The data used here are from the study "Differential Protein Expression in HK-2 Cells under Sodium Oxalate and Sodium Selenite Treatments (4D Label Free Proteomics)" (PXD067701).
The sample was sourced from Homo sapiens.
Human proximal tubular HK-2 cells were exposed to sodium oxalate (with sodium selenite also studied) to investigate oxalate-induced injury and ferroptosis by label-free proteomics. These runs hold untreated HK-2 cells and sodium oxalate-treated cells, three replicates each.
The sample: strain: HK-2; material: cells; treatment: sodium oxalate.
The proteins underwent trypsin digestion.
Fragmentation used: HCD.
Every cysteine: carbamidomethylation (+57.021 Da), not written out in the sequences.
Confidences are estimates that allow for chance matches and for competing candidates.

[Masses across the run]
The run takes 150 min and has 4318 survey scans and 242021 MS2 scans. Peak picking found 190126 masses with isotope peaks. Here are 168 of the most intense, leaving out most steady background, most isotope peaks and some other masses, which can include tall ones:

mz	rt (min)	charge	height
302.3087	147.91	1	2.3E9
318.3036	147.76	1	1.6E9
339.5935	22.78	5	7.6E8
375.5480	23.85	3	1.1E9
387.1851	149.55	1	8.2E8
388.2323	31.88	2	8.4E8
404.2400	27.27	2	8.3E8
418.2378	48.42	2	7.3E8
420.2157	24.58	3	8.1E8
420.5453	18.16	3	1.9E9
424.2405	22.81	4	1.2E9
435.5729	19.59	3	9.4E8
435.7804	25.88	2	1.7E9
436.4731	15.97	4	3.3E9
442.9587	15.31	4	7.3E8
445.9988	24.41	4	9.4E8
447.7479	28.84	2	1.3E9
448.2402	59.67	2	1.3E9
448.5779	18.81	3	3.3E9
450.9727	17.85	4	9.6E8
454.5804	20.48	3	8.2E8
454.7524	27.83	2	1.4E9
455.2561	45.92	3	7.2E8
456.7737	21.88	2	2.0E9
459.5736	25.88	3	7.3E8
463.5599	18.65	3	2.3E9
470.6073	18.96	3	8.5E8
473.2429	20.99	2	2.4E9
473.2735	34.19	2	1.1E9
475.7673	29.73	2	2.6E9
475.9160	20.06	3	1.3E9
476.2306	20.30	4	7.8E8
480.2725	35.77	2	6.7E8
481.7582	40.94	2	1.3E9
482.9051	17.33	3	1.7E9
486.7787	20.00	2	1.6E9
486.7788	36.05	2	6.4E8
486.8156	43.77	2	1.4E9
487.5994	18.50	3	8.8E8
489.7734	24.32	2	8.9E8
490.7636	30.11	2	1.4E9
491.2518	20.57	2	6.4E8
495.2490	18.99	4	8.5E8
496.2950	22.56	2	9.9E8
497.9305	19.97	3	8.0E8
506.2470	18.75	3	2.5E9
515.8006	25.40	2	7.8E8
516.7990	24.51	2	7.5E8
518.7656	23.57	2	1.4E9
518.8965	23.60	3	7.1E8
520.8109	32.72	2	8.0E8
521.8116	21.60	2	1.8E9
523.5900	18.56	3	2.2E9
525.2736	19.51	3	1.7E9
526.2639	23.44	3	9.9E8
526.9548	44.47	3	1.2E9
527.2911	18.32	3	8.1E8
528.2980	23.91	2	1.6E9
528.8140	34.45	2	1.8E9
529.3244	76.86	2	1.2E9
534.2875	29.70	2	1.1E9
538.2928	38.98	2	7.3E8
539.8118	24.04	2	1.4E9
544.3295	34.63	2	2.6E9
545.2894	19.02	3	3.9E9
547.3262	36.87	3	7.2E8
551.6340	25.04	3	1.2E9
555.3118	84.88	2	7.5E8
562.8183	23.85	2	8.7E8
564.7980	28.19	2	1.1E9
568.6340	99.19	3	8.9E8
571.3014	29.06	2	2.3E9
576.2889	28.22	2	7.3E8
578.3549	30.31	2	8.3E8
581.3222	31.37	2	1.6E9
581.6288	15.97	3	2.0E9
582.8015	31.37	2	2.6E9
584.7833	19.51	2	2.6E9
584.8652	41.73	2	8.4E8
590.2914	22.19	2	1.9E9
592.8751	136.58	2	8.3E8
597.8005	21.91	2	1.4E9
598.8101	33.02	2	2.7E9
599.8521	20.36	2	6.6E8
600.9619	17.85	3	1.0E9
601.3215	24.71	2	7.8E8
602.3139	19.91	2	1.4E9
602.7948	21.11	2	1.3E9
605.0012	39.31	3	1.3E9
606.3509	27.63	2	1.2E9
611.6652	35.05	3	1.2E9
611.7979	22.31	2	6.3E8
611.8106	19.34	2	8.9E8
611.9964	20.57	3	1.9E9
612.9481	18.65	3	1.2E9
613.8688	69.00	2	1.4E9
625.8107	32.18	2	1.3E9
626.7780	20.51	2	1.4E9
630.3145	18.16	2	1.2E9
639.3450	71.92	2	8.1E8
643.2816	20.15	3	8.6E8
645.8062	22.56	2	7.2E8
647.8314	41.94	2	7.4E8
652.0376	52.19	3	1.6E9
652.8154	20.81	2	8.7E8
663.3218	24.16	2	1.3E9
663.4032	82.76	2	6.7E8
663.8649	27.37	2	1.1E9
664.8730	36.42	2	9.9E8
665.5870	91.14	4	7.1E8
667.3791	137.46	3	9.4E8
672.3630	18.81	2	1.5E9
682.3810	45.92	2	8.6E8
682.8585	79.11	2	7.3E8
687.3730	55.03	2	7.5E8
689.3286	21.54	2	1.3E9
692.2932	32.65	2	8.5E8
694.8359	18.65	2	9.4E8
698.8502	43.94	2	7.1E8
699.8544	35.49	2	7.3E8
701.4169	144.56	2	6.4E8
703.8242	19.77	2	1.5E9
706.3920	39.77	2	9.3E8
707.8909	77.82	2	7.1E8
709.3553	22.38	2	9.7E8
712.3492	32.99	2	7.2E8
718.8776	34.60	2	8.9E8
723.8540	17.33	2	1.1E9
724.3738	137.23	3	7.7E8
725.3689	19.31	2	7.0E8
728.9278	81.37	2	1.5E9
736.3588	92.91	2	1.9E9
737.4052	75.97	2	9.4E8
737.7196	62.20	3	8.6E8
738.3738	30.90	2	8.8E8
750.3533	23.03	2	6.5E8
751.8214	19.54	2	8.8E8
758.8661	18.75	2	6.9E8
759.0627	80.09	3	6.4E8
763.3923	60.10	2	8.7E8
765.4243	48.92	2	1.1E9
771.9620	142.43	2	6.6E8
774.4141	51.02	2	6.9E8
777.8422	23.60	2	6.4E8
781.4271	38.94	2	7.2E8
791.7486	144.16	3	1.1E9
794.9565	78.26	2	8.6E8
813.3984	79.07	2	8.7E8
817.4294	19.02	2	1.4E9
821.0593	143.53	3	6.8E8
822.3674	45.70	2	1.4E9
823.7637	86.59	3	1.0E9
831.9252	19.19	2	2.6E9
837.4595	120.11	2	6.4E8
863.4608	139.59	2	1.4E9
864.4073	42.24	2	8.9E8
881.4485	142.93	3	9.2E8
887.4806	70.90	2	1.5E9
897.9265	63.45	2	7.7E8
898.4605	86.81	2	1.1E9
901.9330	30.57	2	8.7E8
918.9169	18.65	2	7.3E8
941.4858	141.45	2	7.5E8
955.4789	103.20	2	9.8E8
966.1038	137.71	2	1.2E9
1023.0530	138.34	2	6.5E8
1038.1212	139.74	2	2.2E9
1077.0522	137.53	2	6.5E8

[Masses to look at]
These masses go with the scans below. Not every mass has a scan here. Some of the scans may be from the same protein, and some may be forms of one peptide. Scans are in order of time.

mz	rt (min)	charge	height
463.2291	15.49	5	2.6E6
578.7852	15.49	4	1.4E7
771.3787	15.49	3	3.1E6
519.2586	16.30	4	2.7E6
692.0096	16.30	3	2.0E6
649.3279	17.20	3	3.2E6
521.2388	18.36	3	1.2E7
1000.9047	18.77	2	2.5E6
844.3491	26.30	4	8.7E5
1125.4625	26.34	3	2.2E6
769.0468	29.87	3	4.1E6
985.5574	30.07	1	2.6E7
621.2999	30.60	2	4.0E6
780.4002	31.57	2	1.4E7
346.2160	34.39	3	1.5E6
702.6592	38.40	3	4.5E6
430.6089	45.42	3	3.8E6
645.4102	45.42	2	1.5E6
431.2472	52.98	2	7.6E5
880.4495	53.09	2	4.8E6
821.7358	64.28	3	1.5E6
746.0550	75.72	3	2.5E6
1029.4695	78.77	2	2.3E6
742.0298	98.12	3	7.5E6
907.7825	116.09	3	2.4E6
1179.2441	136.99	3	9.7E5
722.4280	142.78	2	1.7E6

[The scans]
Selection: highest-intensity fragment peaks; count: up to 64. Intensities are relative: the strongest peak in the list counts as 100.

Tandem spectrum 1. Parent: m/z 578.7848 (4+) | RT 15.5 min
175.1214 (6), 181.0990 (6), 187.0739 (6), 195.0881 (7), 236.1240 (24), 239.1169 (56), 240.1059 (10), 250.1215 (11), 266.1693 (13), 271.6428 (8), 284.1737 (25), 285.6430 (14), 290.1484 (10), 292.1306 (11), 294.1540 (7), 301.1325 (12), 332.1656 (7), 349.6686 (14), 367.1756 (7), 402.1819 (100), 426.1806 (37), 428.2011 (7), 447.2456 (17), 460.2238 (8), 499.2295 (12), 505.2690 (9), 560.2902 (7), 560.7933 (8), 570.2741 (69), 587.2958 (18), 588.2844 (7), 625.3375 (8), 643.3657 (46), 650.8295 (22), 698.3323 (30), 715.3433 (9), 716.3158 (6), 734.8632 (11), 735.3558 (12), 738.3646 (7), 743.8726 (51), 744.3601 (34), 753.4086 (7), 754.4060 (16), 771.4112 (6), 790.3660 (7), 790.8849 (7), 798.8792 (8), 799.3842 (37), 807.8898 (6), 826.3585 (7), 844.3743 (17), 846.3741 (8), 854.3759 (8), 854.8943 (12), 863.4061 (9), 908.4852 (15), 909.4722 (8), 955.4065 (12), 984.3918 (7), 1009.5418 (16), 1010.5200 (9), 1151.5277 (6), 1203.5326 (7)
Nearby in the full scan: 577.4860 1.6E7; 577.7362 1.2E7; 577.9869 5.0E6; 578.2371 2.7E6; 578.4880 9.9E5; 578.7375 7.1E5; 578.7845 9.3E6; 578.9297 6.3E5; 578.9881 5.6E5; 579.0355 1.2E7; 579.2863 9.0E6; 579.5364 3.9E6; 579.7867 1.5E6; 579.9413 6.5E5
Marked peaks:
187.0739  int(GE)
239.1169  b2
250.1215  b4^2+
284.1737  y2
285.6430  b5^2+
292.1306  int(YQ)
301.1325  int(HY)
332.1656  int(YPA)
349.6686  b6^2+
367.1756  int(QTH)
402.1819  b3
447.2456  y3
460.2238  int(YPAQ)
499.2295  b4
505.2690  y8^2+
560.2902  y9-18^2+
560.7933  y9-17^2+
570.2741  b5
643.3657  y5
650.8295  y10^2+
698.3323  b6
715.3433  y11^2+
734.8632  y12-18^2+
735.3558  y12-17^2+
743.8726  y12^2+
754.4060  y6-17
771.4112  y6
798.8792  y13-18^2+
799.3842  y13-17^2+
807.8898  y13^2+
826.3585  b14-18^2+
863.4061  y14-17^2+
908.4852  y7
1009.5418  y8
Top hit: THYPAQQGEYQTHQPVYHK [99%]

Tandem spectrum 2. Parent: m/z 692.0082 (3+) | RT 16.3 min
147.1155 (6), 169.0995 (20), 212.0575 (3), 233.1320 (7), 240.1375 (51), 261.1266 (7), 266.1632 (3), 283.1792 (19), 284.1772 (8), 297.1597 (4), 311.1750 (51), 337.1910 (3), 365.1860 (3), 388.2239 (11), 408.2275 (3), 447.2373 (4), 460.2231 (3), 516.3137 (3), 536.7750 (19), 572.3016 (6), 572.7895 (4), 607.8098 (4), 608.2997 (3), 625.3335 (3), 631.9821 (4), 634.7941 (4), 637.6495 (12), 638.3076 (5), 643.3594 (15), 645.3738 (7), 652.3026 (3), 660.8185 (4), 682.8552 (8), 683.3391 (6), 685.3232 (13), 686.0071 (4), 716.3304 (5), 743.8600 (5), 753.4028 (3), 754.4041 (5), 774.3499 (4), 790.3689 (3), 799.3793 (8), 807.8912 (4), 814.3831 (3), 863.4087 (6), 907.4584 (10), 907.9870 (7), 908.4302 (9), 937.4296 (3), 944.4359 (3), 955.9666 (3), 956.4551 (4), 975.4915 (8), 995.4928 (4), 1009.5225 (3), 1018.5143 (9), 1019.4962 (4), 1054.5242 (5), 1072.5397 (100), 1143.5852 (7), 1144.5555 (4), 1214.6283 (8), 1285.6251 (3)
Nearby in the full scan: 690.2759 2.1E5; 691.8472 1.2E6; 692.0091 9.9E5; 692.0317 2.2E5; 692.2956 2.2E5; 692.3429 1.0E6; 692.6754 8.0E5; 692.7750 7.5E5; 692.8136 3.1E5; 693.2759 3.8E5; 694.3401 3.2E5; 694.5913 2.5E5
Relative to scan 1, this peptide measures about 238.11 Da lighter. Recurring here: that scan's y2, y3, y5, y8, y12^2+ and y13^2+. Shifted by that mass: that scan's b4 to 261.1266 (b2 here), b6 to 460.2231 (b4 here).
Marked peaks:
147.1155  y1
233.1320  a2
261.1266  b2
266.1632  y2-18
284.1772  y2
447.2373  y3
460.2231  b4
637.6495  y16^3+
643.3594  y5
652.3026  b11^2+
686.0071  parent-18^3+
716.3304  b12^2+
743.8600  y12^2+
754.4041  y6-17
774.3499  b7
799.3793  y13-17^2+
807.8912  y13^2+
814.3831  b14^2+
863.4087  y14-17^2+
955.9666  y16^2+
1009.5225  y8
Top hit: YPAQQGEYQTHQPVYHK [99%]

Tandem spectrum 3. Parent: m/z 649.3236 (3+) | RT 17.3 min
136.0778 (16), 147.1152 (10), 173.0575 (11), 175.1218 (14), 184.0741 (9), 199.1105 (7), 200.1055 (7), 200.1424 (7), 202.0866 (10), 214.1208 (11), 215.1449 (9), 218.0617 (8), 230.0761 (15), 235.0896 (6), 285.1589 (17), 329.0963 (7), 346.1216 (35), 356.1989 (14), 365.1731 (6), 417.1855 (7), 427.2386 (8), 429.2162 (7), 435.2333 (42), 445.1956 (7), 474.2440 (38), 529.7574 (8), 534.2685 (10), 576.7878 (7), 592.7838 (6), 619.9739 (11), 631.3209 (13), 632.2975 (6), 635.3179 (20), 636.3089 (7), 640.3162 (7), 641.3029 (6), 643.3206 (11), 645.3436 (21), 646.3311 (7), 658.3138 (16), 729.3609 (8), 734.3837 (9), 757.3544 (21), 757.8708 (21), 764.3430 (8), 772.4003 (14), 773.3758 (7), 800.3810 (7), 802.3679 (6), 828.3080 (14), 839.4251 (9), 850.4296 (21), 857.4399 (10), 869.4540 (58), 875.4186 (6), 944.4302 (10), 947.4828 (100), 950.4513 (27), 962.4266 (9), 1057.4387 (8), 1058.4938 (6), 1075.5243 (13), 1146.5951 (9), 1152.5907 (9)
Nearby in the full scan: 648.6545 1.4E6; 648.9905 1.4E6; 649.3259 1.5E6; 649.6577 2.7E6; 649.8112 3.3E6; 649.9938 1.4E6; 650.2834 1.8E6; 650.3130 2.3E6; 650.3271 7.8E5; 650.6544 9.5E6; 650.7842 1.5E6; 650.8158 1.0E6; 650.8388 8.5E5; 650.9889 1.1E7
Marked peaks:
175.1218  y1
214.1208  int(AAA)
218.0617  b2
285.1589  int(GQV)
329.0963  b3-17
346.1216  b3
356.1989  int(GQVA)
445.1956  b4
474.2440  y9^2+
529.7574  y10-17^2+
636.3089  y13-17^2+
643.3206  parent-18^3+
658.3138  b7
773.3758  b17^2+
800.3810  b9
850.4296  y8
947.4828  y9
Top hit: CGQVAAAAAAQPPASHGPER [90%]

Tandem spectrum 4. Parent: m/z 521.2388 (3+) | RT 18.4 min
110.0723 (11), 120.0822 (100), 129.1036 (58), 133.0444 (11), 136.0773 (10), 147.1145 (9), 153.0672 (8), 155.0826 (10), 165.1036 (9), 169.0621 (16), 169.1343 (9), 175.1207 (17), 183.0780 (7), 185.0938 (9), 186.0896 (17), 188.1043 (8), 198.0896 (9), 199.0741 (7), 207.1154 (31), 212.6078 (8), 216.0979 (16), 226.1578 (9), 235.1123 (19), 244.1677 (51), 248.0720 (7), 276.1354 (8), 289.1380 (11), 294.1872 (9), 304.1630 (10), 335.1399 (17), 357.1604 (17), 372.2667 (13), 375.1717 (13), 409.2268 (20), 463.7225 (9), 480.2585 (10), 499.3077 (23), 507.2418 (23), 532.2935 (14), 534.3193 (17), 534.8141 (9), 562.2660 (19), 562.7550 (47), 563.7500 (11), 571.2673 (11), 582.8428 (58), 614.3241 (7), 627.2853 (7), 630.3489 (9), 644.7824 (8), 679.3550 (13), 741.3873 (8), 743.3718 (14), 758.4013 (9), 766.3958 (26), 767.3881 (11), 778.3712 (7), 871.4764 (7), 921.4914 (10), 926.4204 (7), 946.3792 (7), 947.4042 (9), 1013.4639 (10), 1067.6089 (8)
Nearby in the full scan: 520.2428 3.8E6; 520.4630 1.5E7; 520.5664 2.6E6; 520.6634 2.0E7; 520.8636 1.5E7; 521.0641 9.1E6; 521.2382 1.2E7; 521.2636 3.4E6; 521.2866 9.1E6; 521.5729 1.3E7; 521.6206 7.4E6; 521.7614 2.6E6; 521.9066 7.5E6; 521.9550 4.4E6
Marked peaks:
120.0822  immonium F
129.1036  y1-18
133.0444  immonium C(cam)
147.1145  y1
169.0621  b2-18
226.1578  y2-18
244.1677  y2
372.2667  y3
463.7225  y7^2+
507.2418  y8^2+
532.2935  y4
562.2660  y9-18^2+
562.7550  y9-17^2+
571.2673  y9^2+
644.7824  y10^2+
679.3550  y5
766.3958  y6
926.4204  y7
1013.4639  y8
Top hit: EGSFQSCSFCKPK [99%]

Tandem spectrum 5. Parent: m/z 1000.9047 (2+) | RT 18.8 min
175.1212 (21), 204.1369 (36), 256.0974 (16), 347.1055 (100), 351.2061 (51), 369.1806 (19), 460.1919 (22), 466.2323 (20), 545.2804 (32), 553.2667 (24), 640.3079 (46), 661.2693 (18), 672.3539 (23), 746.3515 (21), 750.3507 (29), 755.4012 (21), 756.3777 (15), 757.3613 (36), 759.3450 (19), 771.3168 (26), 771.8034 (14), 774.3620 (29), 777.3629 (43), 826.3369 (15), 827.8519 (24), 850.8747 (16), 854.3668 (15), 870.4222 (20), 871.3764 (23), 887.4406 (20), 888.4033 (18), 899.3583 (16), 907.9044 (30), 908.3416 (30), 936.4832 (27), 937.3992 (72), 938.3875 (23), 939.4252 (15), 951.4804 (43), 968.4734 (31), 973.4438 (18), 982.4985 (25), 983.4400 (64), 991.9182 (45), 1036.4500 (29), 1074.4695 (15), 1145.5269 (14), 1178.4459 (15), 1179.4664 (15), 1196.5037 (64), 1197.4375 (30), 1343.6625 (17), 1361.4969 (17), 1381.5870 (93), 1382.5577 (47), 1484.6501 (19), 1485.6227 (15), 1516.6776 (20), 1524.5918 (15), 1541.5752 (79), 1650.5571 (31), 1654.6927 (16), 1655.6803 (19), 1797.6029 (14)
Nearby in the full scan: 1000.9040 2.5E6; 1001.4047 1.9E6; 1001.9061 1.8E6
Marked peaks:
204.1369  y2
347.1055  b3
351.2061  y3
460.1919  b4
466.2323  y4
553.2667  y5
640.3079  y6
759.3450  y7-18
771.3168  y13^2+
777.3629  y7
827.8519  y14^2+
899.3583  y15-17^2+
937.3992  y8
1036.4500  y9
1179.4664  y10-17
1196.5037  y10
1361.4969  b11
1381.5870  y12
1524.5918  y13-17
1654.6927  y14
Top hit: GECLCGQCVCHSSDFGK [99%]

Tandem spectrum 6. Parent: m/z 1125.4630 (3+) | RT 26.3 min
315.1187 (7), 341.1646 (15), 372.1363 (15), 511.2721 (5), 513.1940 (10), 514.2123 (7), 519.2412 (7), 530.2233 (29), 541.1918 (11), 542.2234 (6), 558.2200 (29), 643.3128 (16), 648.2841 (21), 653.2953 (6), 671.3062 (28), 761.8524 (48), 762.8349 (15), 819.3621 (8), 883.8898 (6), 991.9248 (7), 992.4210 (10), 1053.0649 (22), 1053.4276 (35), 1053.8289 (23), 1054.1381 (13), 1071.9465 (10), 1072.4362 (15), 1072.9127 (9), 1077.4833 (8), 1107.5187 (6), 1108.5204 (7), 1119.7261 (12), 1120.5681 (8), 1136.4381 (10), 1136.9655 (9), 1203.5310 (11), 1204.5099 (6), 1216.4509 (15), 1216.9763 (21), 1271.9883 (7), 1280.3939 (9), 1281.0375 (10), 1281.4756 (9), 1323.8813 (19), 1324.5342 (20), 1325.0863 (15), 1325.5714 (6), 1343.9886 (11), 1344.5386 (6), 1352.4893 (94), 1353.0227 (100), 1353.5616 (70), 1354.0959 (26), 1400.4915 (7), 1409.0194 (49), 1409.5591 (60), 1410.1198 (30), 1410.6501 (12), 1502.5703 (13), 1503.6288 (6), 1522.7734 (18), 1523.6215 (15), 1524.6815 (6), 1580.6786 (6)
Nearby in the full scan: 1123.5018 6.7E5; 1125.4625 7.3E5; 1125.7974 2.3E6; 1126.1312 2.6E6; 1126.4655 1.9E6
Marked peaks:
315.1187  b3
372.1363  b4
519.2412  y4
530.2233  a5
558.2200  b5
643.3128  a6
648.2841  y5
653.2953  b6-18
671.3062  b6
761.8524  y12^2+
819.3621  y13^2+
883.8898  y14^2+
991.9248  y16^2+
992.4210  y16^2+ M+1
1071.9465  y17^2+
1136.4381  y18^2+
1203.5310  y10
1271.9883  y20-17^2+
Top hit: CGPGWLGSQCECSEEDYRPSQQDECSPR [90%]

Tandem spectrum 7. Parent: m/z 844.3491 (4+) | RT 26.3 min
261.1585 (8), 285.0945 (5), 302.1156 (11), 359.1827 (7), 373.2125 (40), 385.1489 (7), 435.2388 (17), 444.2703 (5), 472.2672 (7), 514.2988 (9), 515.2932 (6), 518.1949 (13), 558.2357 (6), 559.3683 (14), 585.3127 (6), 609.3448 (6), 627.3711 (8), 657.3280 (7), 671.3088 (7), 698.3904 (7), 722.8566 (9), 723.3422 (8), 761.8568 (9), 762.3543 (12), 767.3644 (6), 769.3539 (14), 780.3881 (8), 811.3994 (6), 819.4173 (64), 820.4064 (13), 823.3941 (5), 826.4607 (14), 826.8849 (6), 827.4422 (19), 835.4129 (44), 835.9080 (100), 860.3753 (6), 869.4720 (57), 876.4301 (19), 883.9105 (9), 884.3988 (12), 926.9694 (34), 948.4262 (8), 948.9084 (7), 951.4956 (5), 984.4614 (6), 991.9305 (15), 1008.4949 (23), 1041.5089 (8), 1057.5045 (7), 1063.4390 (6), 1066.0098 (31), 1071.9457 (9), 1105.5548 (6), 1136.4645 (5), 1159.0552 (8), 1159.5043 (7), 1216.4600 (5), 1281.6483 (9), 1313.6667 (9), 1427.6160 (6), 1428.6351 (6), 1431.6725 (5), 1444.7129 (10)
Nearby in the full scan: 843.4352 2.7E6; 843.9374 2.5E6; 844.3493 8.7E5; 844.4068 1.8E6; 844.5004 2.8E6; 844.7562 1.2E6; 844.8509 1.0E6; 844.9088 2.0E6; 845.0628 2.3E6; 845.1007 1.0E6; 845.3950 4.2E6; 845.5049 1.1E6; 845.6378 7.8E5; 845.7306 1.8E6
The same neutral mass as scan 6, in a different charge state and at about the same time. Shared peaks include scan 6's b6, y12^2+, y16^2+ and y17^2+.
Marked peaks:
671.3088  b6
761.8568  y12^2+
762.3543  y12^2+ M+1
991.9305  y16^2+
1063.4390  y17-17^2+
1071.9457  y17^2+
1136.4645  y18^2+
Top hit: CGPGWLGSQCECSEEDYRPSQQDECSPR [60%]; or none of these [40%]

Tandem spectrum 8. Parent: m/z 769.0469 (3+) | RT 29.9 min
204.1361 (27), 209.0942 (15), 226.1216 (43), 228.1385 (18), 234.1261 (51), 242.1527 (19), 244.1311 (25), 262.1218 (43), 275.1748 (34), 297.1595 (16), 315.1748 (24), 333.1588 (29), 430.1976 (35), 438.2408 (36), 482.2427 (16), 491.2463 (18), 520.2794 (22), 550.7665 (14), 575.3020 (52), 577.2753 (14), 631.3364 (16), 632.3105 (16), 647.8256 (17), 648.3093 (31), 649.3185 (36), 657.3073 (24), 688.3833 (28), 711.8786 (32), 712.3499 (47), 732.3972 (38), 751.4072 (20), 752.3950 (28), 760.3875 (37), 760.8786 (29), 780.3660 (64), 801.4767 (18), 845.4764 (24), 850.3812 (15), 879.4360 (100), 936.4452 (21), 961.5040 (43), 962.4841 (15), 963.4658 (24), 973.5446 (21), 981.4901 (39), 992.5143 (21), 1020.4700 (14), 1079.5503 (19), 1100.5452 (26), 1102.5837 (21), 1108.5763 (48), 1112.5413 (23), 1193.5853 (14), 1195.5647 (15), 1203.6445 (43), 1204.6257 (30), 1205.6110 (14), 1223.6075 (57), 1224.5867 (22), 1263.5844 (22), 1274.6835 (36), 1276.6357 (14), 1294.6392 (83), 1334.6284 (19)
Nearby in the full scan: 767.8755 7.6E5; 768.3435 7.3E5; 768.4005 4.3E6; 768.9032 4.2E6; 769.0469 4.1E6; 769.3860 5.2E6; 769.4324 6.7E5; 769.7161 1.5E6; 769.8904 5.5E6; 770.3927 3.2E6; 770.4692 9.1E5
Marked peaks:
482.2427  b10-18^2+
491.2463  b10^2+
520.2794  y5
648.3093  b13-18^2+
649.3185  y6
657.3073  b13^2+
712.3499  b7
780.3660  y7
879.4360  y8
963.4658  b10-18
981.4901  b10
992.5143  y9
1020.4700  b20-18^2+
1079.5503  y10
1112.5413  b11
1193.5853  y11
Top hit: GASDRPQPTAMNSIVMETGNTK [90%]

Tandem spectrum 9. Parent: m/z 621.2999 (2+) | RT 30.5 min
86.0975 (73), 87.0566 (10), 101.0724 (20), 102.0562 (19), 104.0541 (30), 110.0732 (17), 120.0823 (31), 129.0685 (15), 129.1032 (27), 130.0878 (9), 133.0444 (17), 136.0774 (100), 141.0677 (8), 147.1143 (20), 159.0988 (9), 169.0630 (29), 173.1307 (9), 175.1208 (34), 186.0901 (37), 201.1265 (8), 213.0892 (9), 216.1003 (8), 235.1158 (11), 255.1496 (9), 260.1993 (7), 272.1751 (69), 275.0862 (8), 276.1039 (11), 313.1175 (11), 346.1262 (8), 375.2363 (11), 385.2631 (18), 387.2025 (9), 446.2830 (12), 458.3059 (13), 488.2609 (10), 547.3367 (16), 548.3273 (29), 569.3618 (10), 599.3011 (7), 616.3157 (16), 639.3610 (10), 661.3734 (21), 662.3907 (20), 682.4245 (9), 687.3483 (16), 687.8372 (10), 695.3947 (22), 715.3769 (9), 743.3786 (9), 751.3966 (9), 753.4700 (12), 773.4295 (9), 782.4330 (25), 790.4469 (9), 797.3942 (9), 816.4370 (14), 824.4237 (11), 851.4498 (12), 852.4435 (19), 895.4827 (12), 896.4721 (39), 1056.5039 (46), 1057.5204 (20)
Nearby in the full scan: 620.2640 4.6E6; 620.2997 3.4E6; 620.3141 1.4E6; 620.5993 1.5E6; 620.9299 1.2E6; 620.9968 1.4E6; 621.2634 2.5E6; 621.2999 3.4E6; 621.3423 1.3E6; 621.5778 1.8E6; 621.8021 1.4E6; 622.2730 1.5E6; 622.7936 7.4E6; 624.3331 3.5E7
Marked peaks:
86.0975  immonium L/I
87.0566  immonium N
101.0724  immonium Q
120.0823  immonium F
133.0444  immonium C(cam)
136.0774  immonium Y
169.0630  b2-17
175.1208  y1
186.0901  b2
255.1496  y2-17
272.1751  y2
275.0862  int(CN)
346.1262  b3
385.2631  y3
548.3273  y4
695.3947  y5
782.4330  y6
896.4721  y7
1056.5039  y8
Top hit: GQCNSFYIPR [99%]

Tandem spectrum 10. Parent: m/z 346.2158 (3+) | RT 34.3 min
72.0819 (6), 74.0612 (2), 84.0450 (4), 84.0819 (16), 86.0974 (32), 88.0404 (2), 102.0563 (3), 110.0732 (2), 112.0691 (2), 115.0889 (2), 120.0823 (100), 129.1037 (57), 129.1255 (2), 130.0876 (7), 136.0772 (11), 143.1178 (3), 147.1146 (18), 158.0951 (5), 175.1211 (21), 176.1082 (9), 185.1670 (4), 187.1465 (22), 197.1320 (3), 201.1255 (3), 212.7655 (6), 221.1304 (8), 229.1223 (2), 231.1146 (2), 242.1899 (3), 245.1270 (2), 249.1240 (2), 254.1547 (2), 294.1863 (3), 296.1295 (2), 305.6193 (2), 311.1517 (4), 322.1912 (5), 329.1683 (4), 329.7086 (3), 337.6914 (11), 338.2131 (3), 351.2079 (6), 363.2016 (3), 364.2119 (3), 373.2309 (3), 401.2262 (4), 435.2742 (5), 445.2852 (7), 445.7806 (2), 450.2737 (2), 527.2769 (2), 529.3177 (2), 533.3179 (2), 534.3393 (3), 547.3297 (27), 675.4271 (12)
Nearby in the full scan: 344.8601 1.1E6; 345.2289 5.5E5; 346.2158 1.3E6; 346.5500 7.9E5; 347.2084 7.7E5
Marked peaks:
72.0819  immonium V
74.0612  y1^2+
84.0819  immonium K-17
86.0974  immonium L/I
120.0823  immonium F
129.1037  y1-18
130.0876  y1-17
147.1146  y1
176.1082  y3^2+
197.1320  int(PV)
221.1304  a2
231.1146  b2-18
242.1899  int(IK)
249.1240  b2
254.1547  int(PVG)
294.1863  y2
329.7086  y6-17^2+
338.2131  y6^2+
351.2079  y3
401.2262  int(PVGF)
445.2852  y8^2+
450.2737  y4
547.3297  y5
675.4271  y6
Top hit: FTIKPVGFK [99%]

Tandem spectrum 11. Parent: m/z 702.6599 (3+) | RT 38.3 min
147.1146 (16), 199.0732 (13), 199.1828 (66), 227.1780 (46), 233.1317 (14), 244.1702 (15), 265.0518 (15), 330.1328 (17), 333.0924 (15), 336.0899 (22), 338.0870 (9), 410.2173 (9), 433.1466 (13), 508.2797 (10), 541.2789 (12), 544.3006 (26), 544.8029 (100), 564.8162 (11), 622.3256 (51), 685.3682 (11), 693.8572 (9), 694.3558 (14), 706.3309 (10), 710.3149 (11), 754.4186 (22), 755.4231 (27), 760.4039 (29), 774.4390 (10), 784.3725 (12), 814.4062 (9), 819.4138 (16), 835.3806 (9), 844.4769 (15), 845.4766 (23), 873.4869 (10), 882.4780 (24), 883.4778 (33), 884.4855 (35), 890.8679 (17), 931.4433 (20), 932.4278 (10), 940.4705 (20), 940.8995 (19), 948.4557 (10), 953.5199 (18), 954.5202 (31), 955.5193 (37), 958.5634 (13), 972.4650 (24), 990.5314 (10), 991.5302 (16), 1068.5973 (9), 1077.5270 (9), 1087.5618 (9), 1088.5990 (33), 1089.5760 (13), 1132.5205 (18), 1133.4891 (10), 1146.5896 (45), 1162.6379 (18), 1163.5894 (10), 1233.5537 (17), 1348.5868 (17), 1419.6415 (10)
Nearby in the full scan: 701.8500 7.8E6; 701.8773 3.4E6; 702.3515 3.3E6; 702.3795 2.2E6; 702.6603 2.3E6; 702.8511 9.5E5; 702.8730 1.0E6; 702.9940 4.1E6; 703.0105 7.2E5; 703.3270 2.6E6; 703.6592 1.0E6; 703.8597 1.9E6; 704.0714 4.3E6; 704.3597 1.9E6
Marked peaks:
147.1146  y1
199.1828  a2
227.1780  b2
541.2789  y5
710.3149  y13^2+
814.4062  y7
890.8679  y16^2+
972.4650  y9
1132.5205  y10
1233.5537  y11
1348.5868  y12
1419.6415  y13
Top hit: ILVDDMADTCGTICHAADK [90%]

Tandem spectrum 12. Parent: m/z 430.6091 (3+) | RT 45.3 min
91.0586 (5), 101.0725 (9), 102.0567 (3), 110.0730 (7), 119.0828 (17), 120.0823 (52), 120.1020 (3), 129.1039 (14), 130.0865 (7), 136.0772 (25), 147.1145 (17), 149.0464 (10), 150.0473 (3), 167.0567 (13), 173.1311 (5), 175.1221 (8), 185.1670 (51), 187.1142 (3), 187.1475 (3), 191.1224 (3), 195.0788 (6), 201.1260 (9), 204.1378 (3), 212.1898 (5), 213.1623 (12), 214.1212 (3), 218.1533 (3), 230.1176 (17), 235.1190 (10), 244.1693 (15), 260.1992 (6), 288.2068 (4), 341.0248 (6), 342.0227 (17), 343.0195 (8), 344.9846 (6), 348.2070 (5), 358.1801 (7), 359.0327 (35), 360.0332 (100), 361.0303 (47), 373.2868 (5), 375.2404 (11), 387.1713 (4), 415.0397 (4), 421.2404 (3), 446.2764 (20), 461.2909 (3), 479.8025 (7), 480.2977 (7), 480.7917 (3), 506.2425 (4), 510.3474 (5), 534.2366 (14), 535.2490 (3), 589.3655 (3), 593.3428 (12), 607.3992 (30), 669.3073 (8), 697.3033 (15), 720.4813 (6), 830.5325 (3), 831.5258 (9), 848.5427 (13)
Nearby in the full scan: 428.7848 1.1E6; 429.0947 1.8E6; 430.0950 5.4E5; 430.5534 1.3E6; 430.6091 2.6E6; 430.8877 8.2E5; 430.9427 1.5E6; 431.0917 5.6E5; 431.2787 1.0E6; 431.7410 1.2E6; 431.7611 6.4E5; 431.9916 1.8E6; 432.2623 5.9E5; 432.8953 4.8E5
Marked peaks:
101.0725  immonium Q
110.0730  immonium H
129.1039  y1-18
130.0865  y1-17
147.1145  y1
185.1670  a2
187.1475  y3^2+
213.1623  b2
260.1992  y2
348.2070  int(LPH)
373.2868  y3
461.2909  int(LPHL)
480.2977  y8-17^2+
510.3474  y4
607.3992  y5
720.4813  y6
831.5258  y7-17
848.5427  y7
Top hit: LVTQQLPHLLK [99%]

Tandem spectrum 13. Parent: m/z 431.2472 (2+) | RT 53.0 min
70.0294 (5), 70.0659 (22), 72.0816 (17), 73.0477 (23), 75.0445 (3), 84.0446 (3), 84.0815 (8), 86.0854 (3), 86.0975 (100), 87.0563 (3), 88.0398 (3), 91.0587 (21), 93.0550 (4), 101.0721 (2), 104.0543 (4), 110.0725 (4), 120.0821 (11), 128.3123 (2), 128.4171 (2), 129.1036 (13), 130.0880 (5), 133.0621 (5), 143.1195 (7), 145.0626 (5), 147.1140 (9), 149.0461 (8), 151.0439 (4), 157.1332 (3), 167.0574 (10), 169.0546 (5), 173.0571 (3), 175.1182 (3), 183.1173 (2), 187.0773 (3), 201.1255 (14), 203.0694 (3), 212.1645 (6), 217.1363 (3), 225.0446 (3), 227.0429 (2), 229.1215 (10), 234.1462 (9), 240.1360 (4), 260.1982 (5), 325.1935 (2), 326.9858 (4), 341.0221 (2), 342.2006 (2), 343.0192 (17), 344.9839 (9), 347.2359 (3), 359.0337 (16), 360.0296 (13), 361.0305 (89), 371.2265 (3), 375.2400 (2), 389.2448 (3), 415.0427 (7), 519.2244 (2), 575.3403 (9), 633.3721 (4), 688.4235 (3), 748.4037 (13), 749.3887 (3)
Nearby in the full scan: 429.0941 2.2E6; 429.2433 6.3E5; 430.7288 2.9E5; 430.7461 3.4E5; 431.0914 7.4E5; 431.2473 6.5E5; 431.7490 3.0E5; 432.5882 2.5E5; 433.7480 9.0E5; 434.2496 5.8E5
Marked peaks:
84.0446  immonium E-18
84.0815  immonium K-17
86.0975  immonium L/I
88.0398  immonium D
104.0543  immonium M
129.1036  y1-18
130.0880  y1-17
147.1140  y1
201.1255  a2
229.1215  b2
260.1982  y2
342.2006  b3
371.2265  y3-18
389.2448  y3
633.3721  y5
748.4037  y6
Top hit: IDLMELK [80%]; or none of these [20%]

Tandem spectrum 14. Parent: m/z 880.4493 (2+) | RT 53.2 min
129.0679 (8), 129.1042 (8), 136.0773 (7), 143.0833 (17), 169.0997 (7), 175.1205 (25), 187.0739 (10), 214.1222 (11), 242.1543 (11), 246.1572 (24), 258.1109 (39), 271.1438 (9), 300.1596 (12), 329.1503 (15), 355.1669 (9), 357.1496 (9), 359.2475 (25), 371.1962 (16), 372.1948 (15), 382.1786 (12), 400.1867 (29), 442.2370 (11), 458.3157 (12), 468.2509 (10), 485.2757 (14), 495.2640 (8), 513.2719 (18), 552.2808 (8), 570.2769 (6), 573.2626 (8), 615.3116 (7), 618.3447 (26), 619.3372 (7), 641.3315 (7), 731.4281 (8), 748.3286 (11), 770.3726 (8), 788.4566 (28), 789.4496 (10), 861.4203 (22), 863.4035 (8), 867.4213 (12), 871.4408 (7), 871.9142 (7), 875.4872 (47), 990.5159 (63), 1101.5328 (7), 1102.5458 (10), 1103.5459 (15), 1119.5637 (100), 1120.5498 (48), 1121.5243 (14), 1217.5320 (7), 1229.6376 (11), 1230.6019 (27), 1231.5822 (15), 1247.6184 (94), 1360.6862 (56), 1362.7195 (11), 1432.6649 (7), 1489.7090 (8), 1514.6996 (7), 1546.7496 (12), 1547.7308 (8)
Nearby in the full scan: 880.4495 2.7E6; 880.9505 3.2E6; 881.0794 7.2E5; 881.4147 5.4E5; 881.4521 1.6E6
Marked peaks:
129.0679  int(AG)
143.0833  b2
175.1205  y1
187.0739  int(GE)
214.1222  b3
242.1543  int(LQ)
246.1572  y2
258.1109  int(QE)
271.1438  b4
300.1596  int(GEL)
329.1503  int(AAGE)
359.2475  y3
371.1962  int(ELQ)
382.1786  b5-18
400.1867  b5
458.3157  y4
485.2757  a6
495.2640  b6-18
513.2719  b6
615.3116  y11-18^2+
618.3447  y5
641.3315  b7
731.4281  y6
770.3726  b8
788.4566  y7
871.4408  parent-18^2+
871.9142  parent-17^2+
875.4872  y8
990.5159  y9
1101.5328  y10-18
1102.5458  y10-17
1119.5637  y10
1230.6019  y11-17
1247.6184  y11
1360.6862  y12
1514.6996  b15
1546.7496  y14
Top hit: AAAGELQEDSGLCVLAR [99%]

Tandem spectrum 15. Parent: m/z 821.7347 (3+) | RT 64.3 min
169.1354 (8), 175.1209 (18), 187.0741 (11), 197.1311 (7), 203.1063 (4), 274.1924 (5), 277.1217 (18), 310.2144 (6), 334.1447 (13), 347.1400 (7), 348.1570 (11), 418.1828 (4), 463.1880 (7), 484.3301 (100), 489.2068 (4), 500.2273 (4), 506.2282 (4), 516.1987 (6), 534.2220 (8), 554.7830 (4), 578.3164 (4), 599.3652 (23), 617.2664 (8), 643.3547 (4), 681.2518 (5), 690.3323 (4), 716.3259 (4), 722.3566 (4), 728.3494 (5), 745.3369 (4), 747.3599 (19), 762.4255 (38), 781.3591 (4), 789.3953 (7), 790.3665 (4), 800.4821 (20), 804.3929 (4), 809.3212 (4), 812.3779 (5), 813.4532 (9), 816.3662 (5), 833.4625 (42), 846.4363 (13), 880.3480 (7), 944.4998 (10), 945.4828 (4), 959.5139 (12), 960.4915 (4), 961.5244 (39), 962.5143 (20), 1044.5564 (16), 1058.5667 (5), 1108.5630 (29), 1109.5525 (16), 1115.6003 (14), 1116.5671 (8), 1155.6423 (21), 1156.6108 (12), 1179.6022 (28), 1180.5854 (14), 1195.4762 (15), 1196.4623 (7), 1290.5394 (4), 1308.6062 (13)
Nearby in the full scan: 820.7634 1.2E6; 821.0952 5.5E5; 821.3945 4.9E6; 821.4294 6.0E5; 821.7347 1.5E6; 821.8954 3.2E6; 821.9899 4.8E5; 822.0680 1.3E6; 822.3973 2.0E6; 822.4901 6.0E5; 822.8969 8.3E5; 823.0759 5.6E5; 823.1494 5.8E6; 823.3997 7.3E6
Marked peaks:
578.3164  y11^2+
690.3323  y6
747.3599  y7
846.4363  y8
959.5139  y9
1058.5667  y10
1155.6423  y11
1195.4762  b12
1290.5394  b13-18
Top hit: VGSSSSESCAQDLPVLVGEEGEVK [90%]

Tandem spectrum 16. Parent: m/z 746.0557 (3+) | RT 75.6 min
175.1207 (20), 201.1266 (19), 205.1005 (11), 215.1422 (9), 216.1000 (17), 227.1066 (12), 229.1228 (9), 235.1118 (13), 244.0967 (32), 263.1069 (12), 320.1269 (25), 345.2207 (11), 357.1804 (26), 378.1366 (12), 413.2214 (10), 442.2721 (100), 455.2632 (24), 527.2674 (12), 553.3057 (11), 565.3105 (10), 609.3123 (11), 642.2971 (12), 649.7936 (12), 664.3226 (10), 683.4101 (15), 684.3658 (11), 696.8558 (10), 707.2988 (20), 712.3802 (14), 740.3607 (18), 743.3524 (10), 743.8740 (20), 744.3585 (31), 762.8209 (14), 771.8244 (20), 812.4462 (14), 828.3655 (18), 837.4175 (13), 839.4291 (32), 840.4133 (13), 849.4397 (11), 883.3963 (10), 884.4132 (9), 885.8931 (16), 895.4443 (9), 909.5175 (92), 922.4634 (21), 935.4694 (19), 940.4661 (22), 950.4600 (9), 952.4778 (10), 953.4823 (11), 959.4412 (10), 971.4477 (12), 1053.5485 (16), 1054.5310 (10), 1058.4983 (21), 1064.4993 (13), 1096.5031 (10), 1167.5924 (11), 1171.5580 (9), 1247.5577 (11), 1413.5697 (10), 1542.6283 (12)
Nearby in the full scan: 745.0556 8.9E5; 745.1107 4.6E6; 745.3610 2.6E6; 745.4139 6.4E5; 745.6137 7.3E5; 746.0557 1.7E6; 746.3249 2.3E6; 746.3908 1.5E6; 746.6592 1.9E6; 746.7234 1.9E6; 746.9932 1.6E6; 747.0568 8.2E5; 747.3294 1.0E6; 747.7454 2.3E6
Marked peaks:
345.2207  y3
442.2721  y4
455.2632  y8^2+
527.2674  b9^2+
553.3057  y5-17
609.3123  b5
664.3226  b11^2+
683.4101  y6
740.3607  b6
812.4462  y7
839.4291  b7
909.5175  y8
922.4634  b8-18
940.4661  b8
1053.5485  b9
1054.5310  y18^2+
1167.5924  b10
Top hit: KFTTMMVTLNCPELQPPTK [99%]

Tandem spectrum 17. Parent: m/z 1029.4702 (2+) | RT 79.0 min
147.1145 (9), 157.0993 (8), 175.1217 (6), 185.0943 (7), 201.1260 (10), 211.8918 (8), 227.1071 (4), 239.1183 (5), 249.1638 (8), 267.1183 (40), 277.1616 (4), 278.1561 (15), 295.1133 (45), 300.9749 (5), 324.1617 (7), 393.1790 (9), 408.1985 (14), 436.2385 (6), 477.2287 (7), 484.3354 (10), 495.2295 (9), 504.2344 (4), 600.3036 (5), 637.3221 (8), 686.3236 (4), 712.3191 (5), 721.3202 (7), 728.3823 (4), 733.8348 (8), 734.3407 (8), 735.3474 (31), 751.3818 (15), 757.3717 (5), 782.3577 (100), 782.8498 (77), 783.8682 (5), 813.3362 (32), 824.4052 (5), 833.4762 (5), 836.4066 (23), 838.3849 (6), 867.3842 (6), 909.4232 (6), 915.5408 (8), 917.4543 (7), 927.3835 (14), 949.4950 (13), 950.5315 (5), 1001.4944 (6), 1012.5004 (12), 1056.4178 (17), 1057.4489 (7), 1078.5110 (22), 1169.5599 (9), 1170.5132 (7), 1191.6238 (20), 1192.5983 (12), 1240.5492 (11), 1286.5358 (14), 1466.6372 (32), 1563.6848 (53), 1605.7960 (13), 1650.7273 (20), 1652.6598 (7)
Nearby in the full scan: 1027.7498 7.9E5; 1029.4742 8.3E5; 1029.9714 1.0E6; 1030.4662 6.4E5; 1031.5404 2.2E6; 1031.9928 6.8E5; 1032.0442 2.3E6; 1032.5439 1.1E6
Marked peaks:
147.1145  y1
157.0993  int(SP-28)
185.0943  int(SP)
201.1260  int(IS)
267.1183  a2
278.1561  y2
295.1133  b2
393.1790  y3
408.1985  b3
477.2287  b4-18
495.2295  b4
637.3221  int(PPEALE)
733.8348  y12^2+
734.3407  y12^2+ M+1
782.3577  y13^2+
813.3362  y6
927.3835  y7
1056.4178  y8
1240.5492  y10
1466.6372  y12
1563.6848  y13
1650.7273  y14
Top hit: MYISPPEALENPCYDMK [99%]

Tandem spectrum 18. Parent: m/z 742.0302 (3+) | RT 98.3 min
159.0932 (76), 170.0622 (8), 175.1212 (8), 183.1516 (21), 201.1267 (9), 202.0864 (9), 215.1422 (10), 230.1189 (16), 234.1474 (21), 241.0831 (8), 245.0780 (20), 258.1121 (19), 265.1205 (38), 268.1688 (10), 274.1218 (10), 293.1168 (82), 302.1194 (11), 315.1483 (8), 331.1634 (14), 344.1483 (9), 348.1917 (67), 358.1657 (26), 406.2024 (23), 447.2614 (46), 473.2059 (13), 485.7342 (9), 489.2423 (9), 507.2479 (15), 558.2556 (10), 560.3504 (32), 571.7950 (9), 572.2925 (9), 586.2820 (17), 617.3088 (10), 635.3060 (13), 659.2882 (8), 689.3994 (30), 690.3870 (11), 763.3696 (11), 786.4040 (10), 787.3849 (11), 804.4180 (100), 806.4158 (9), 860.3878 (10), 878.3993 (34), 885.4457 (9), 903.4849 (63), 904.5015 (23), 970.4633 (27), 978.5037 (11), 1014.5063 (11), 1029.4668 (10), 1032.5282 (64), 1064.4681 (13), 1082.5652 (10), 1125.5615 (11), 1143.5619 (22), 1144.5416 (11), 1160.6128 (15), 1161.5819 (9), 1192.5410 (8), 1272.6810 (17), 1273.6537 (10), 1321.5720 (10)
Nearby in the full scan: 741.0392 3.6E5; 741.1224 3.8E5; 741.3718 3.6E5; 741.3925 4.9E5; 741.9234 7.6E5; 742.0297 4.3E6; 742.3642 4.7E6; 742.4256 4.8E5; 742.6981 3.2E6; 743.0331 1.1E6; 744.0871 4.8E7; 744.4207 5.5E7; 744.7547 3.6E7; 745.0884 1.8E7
Marked peaks: none
Top hit: no confident match

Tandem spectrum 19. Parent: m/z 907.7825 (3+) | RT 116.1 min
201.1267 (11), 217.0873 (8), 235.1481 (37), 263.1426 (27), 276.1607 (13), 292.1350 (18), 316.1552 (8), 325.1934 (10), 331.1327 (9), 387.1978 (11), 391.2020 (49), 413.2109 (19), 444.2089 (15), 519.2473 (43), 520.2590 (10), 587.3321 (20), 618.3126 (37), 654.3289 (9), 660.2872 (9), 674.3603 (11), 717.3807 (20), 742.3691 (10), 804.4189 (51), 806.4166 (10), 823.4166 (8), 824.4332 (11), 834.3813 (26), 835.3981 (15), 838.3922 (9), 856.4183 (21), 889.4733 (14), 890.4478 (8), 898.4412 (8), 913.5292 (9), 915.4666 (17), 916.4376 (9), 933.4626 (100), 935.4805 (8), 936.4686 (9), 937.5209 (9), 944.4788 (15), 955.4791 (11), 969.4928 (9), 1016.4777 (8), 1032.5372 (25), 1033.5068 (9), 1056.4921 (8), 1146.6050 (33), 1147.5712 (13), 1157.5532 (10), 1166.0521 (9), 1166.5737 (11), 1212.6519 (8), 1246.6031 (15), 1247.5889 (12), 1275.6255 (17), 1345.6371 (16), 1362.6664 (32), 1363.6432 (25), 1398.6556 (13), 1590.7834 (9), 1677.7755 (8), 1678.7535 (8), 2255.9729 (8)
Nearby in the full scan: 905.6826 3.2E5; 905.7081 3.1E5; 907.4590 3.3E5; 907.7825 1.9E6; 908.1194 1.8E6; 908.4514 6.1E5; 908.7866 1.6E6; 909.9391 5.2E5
Marked peaks:
201.1267  int(LS)
235.1481  a2
263.1426  b2
276.1607  y2
292.1350  int(YQ)
316.1552  int(LSD)
325.1934  int(QPV)
387.1978  y3-18
391.2020  b3
413.2109  int(PLSD)
519.2473  y4
587.3321  b5
618.3126  y5
674.3603  b6
717.3807  y6
804.4189  y7
834.3813  b7
915.4666  y8-18
916.4376  y8-17
933.4626  y8
935.4805  y17-18^2+
944.4788  y17^2+
1032.5372  y9
1157.5532  y21-17^2+
1166.0521  y21^2+
1246.6031  b11
1275.6255  y11
1345.6371  y12-17
1362.6664  y12
1590.7834  y14
1677.7755  y15
Top hit: VYQPVSCPLSDLSENVESVVNEEK [99%]

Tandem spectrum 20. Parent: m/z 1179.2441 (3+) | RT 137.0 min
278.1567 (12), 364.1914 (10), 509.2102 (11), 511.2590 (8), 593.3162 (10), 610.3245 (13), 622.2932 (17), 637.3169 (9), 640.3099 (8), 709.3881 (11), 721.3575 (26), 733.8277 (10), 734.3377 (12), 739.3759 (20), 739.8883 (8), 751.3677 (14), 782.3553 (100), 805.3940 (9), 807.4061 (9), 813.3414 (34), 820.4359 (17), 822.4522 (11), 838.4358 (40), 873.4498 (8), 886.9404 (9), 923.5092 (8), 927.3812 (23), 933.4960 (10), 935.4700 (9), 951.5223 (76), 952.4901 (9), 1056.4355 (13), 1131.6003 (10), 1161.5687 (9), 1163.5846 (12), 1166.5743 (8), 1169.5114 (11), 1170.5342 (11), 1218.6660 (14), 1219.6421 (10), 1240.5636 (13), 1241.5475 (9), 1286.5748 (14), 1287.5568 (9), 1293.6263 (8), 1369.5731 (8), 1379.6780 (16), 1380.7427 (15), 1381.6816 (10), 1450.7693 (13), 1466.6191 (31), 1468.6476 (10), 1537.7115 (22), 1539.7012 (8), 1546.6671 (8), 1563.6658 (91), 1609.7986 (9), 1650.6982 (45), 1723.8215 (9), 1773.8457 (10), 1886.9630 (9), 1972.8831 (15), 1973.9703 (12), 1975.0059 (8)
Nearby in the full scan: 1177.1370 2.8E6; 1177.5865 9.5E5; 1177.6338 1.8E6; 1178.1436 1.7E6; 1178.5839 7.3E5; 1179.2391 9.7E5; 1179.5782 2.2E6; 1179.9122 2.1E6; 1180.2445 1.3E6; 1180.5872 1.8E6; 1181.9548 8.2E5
Compared with scan 17, this peptide measures about 1477.78 Da heavier. Shared peaks include that scan's y2, y6, y7, y12, y12^2+, y13, y13^2+ and y14.
Marked peaks:
278.1567  y2
593.3162  b6
637.3169  int(PPEALE)
733.8277  y12^2+
739.8883  b14^2+
782.3553  y13^2+
805.3940  b15^2+
807.4061  b8
813.3414  y6
886.9404  b16^2+
927.3812  y7
1131.6003  b11
1169.5114  y9
1218.6660  b12
1369.5731  y11
1466.6191  y12
1546.6671  y13-17
1563.6658  y13
1609.7986  b15
1650.6982  y14
Top hit: IGFGAFVDKPVSPYMYISPPEALENPCYDMK [99%]

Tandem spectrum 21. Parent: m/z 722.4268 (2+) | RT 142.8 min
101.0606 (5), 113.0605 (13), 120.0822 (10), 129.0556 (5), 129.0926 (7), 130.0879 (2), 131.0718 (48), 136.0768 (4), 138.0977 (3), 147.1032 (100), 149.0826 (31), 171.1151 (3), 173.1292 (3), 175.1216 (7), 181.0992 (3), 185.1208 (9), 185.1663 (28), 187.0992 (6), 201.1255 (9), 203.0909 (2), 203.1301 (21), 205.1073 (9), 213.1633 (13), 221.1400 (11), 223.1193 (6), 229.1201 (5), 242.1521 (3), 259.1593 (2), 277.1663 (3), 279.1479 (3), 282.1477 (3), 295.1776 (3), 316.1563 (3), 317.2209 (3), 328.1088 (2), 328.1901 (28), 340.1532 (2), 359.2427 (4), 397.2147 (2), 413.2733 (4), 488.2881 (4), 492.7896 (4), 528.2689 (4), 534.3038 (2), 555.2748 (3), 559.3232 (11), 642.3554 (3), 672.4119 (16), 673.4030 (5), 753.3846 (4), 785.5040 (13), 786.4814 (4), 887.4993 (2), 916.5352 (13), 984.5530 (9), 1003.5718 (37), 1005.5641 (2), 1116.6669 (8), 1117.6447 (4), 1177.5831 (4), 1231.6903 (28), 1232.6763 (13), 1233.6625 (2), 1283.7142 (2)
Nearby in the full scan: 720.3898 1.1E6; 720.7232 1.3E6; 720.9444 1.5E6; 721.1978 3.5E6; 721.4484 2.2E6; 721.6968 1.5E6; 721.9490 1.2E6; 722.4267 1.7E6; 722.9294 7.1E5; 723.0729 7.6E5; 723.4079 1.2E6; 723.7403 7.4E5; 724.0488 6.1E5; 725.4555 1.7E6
Marked peaks:
175.1216  y1
185.1663  a2
213.1633  b2
316.1563  int(DIS)
328.1901  b3
359.2427  y3
488.2881  y4
559.3232  y5
672.4119  y6
785.5040  y7
916.5352  y8
1003.5718  y9
1116.6669  y10
1231.6903  y11
Top hit: VIDISMILAEAIR [99%]

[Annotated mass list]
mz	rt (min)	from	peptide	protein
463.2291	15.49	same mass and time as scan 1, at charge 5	THYPAQQGEYQTHQPVYHK	BAG3
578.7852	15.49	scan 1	THYPAQQGEYQTHQPVYHK	BAG3
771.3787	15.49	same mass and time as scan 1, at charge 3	THYPAQQGEYQTHQPVYHK	BAG3
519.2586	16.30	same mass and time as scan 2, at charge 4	YPAQQGEYQTHQPVYHK	BAG3
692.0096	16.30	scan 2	YPAQQGEYQTHQPVYHK	BAG3
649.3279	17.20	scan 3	CGQVAAAAAAQPPASHGPER	BAG3
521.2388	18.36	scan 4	EGSFQSCSFCKPK	GREM1
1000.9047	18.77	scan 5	GECLCGQCVCHSSDFGK	ITGB3
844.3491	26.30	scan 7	CGPGWLGSQCECSEEDYRPSQQDECSPR (uncertain)	ITGB3, if the peptide is right
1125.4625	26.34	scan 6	CGPGWLGSQCECSEEDYRPSQQDECSPR	ITGB3
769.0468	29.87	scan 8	GASDRPQPTAMNSIVMETGNTK	PLRG1
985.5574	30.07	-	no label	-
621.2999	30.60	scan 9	GQCNSFYIPR	GREM1 (or a close relative)
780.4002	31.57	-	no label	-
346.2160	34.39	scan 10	FTIKPVGFK	ITGB3
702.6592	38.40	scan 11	ILVDDMADTCGTICHAADK	PRPS1 (or a close relative)
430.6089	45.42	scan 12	LVTQQLPHLLK	S100A13
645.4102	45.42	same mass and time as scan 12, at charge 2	LVTQQLPHLLK	S100A13
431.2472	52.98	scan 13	IDLMELK (uncertain)	EFHD2 (or a close relative), if the peptide is right
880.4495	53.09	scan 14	AAAGELQEDSGLCVLAR	EFHD2
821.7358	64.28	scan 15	VGSSSSESCAQDLPVLVGEEGEVK	SCAF11
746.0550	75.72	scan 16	KFTTMMVTLNCPELQPPTK	GREM1
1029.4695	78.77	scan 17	MYISPPEALENPCYDMK	ITGB3
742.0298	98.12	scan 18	no label	-
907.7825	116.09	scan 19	VYQPVSCPLSDLSENVESVVNEEK	SCAF11
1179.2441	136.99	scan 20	IGFGAFVDKPVSPYMYISPPEALENPCYDMK	ITGB3
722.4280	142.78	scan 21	VIDISMILAEAIR	PRPS1 (or a close relative)

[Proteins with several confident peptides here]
- Scans 1, 2 and 3: 3 peptides of BAG family molecular chaperone regulator 3 (BAG3, O95817). These scans cover residues 151-170 and 231-249 of its 575 residues.
- Scans 4, 9 and 16: 3 peptides of Gremlin-1 (GREM1, O60565). These scans cover residues 120-129 and 135-166 of its 184 residues. 1 of the peptides could also come from a close relative.
- Scans 5, 6, 10, 17 and 20: 5 peptides of Integrin beta-3 (ITGB3, P05106). These scans cover residues 177-207, 440-448, 488-515 and 525-541 of its 788 residues. Scan 7 may belong here too.
- Scans 11 and 21: 2 peptides of Ribose-phosphate pyrophosphokinase 1 (PRPS1, P60891). These scans cover residues 217-235 and 289-301 of its 318 residues. Each could also come from a close relative.
- Scans 15 and 19: 2 peptides of Protein SCAF11 (SCAF11, Q99590). These scans cover residues 470-493 and 560-583 of its 1463 residues.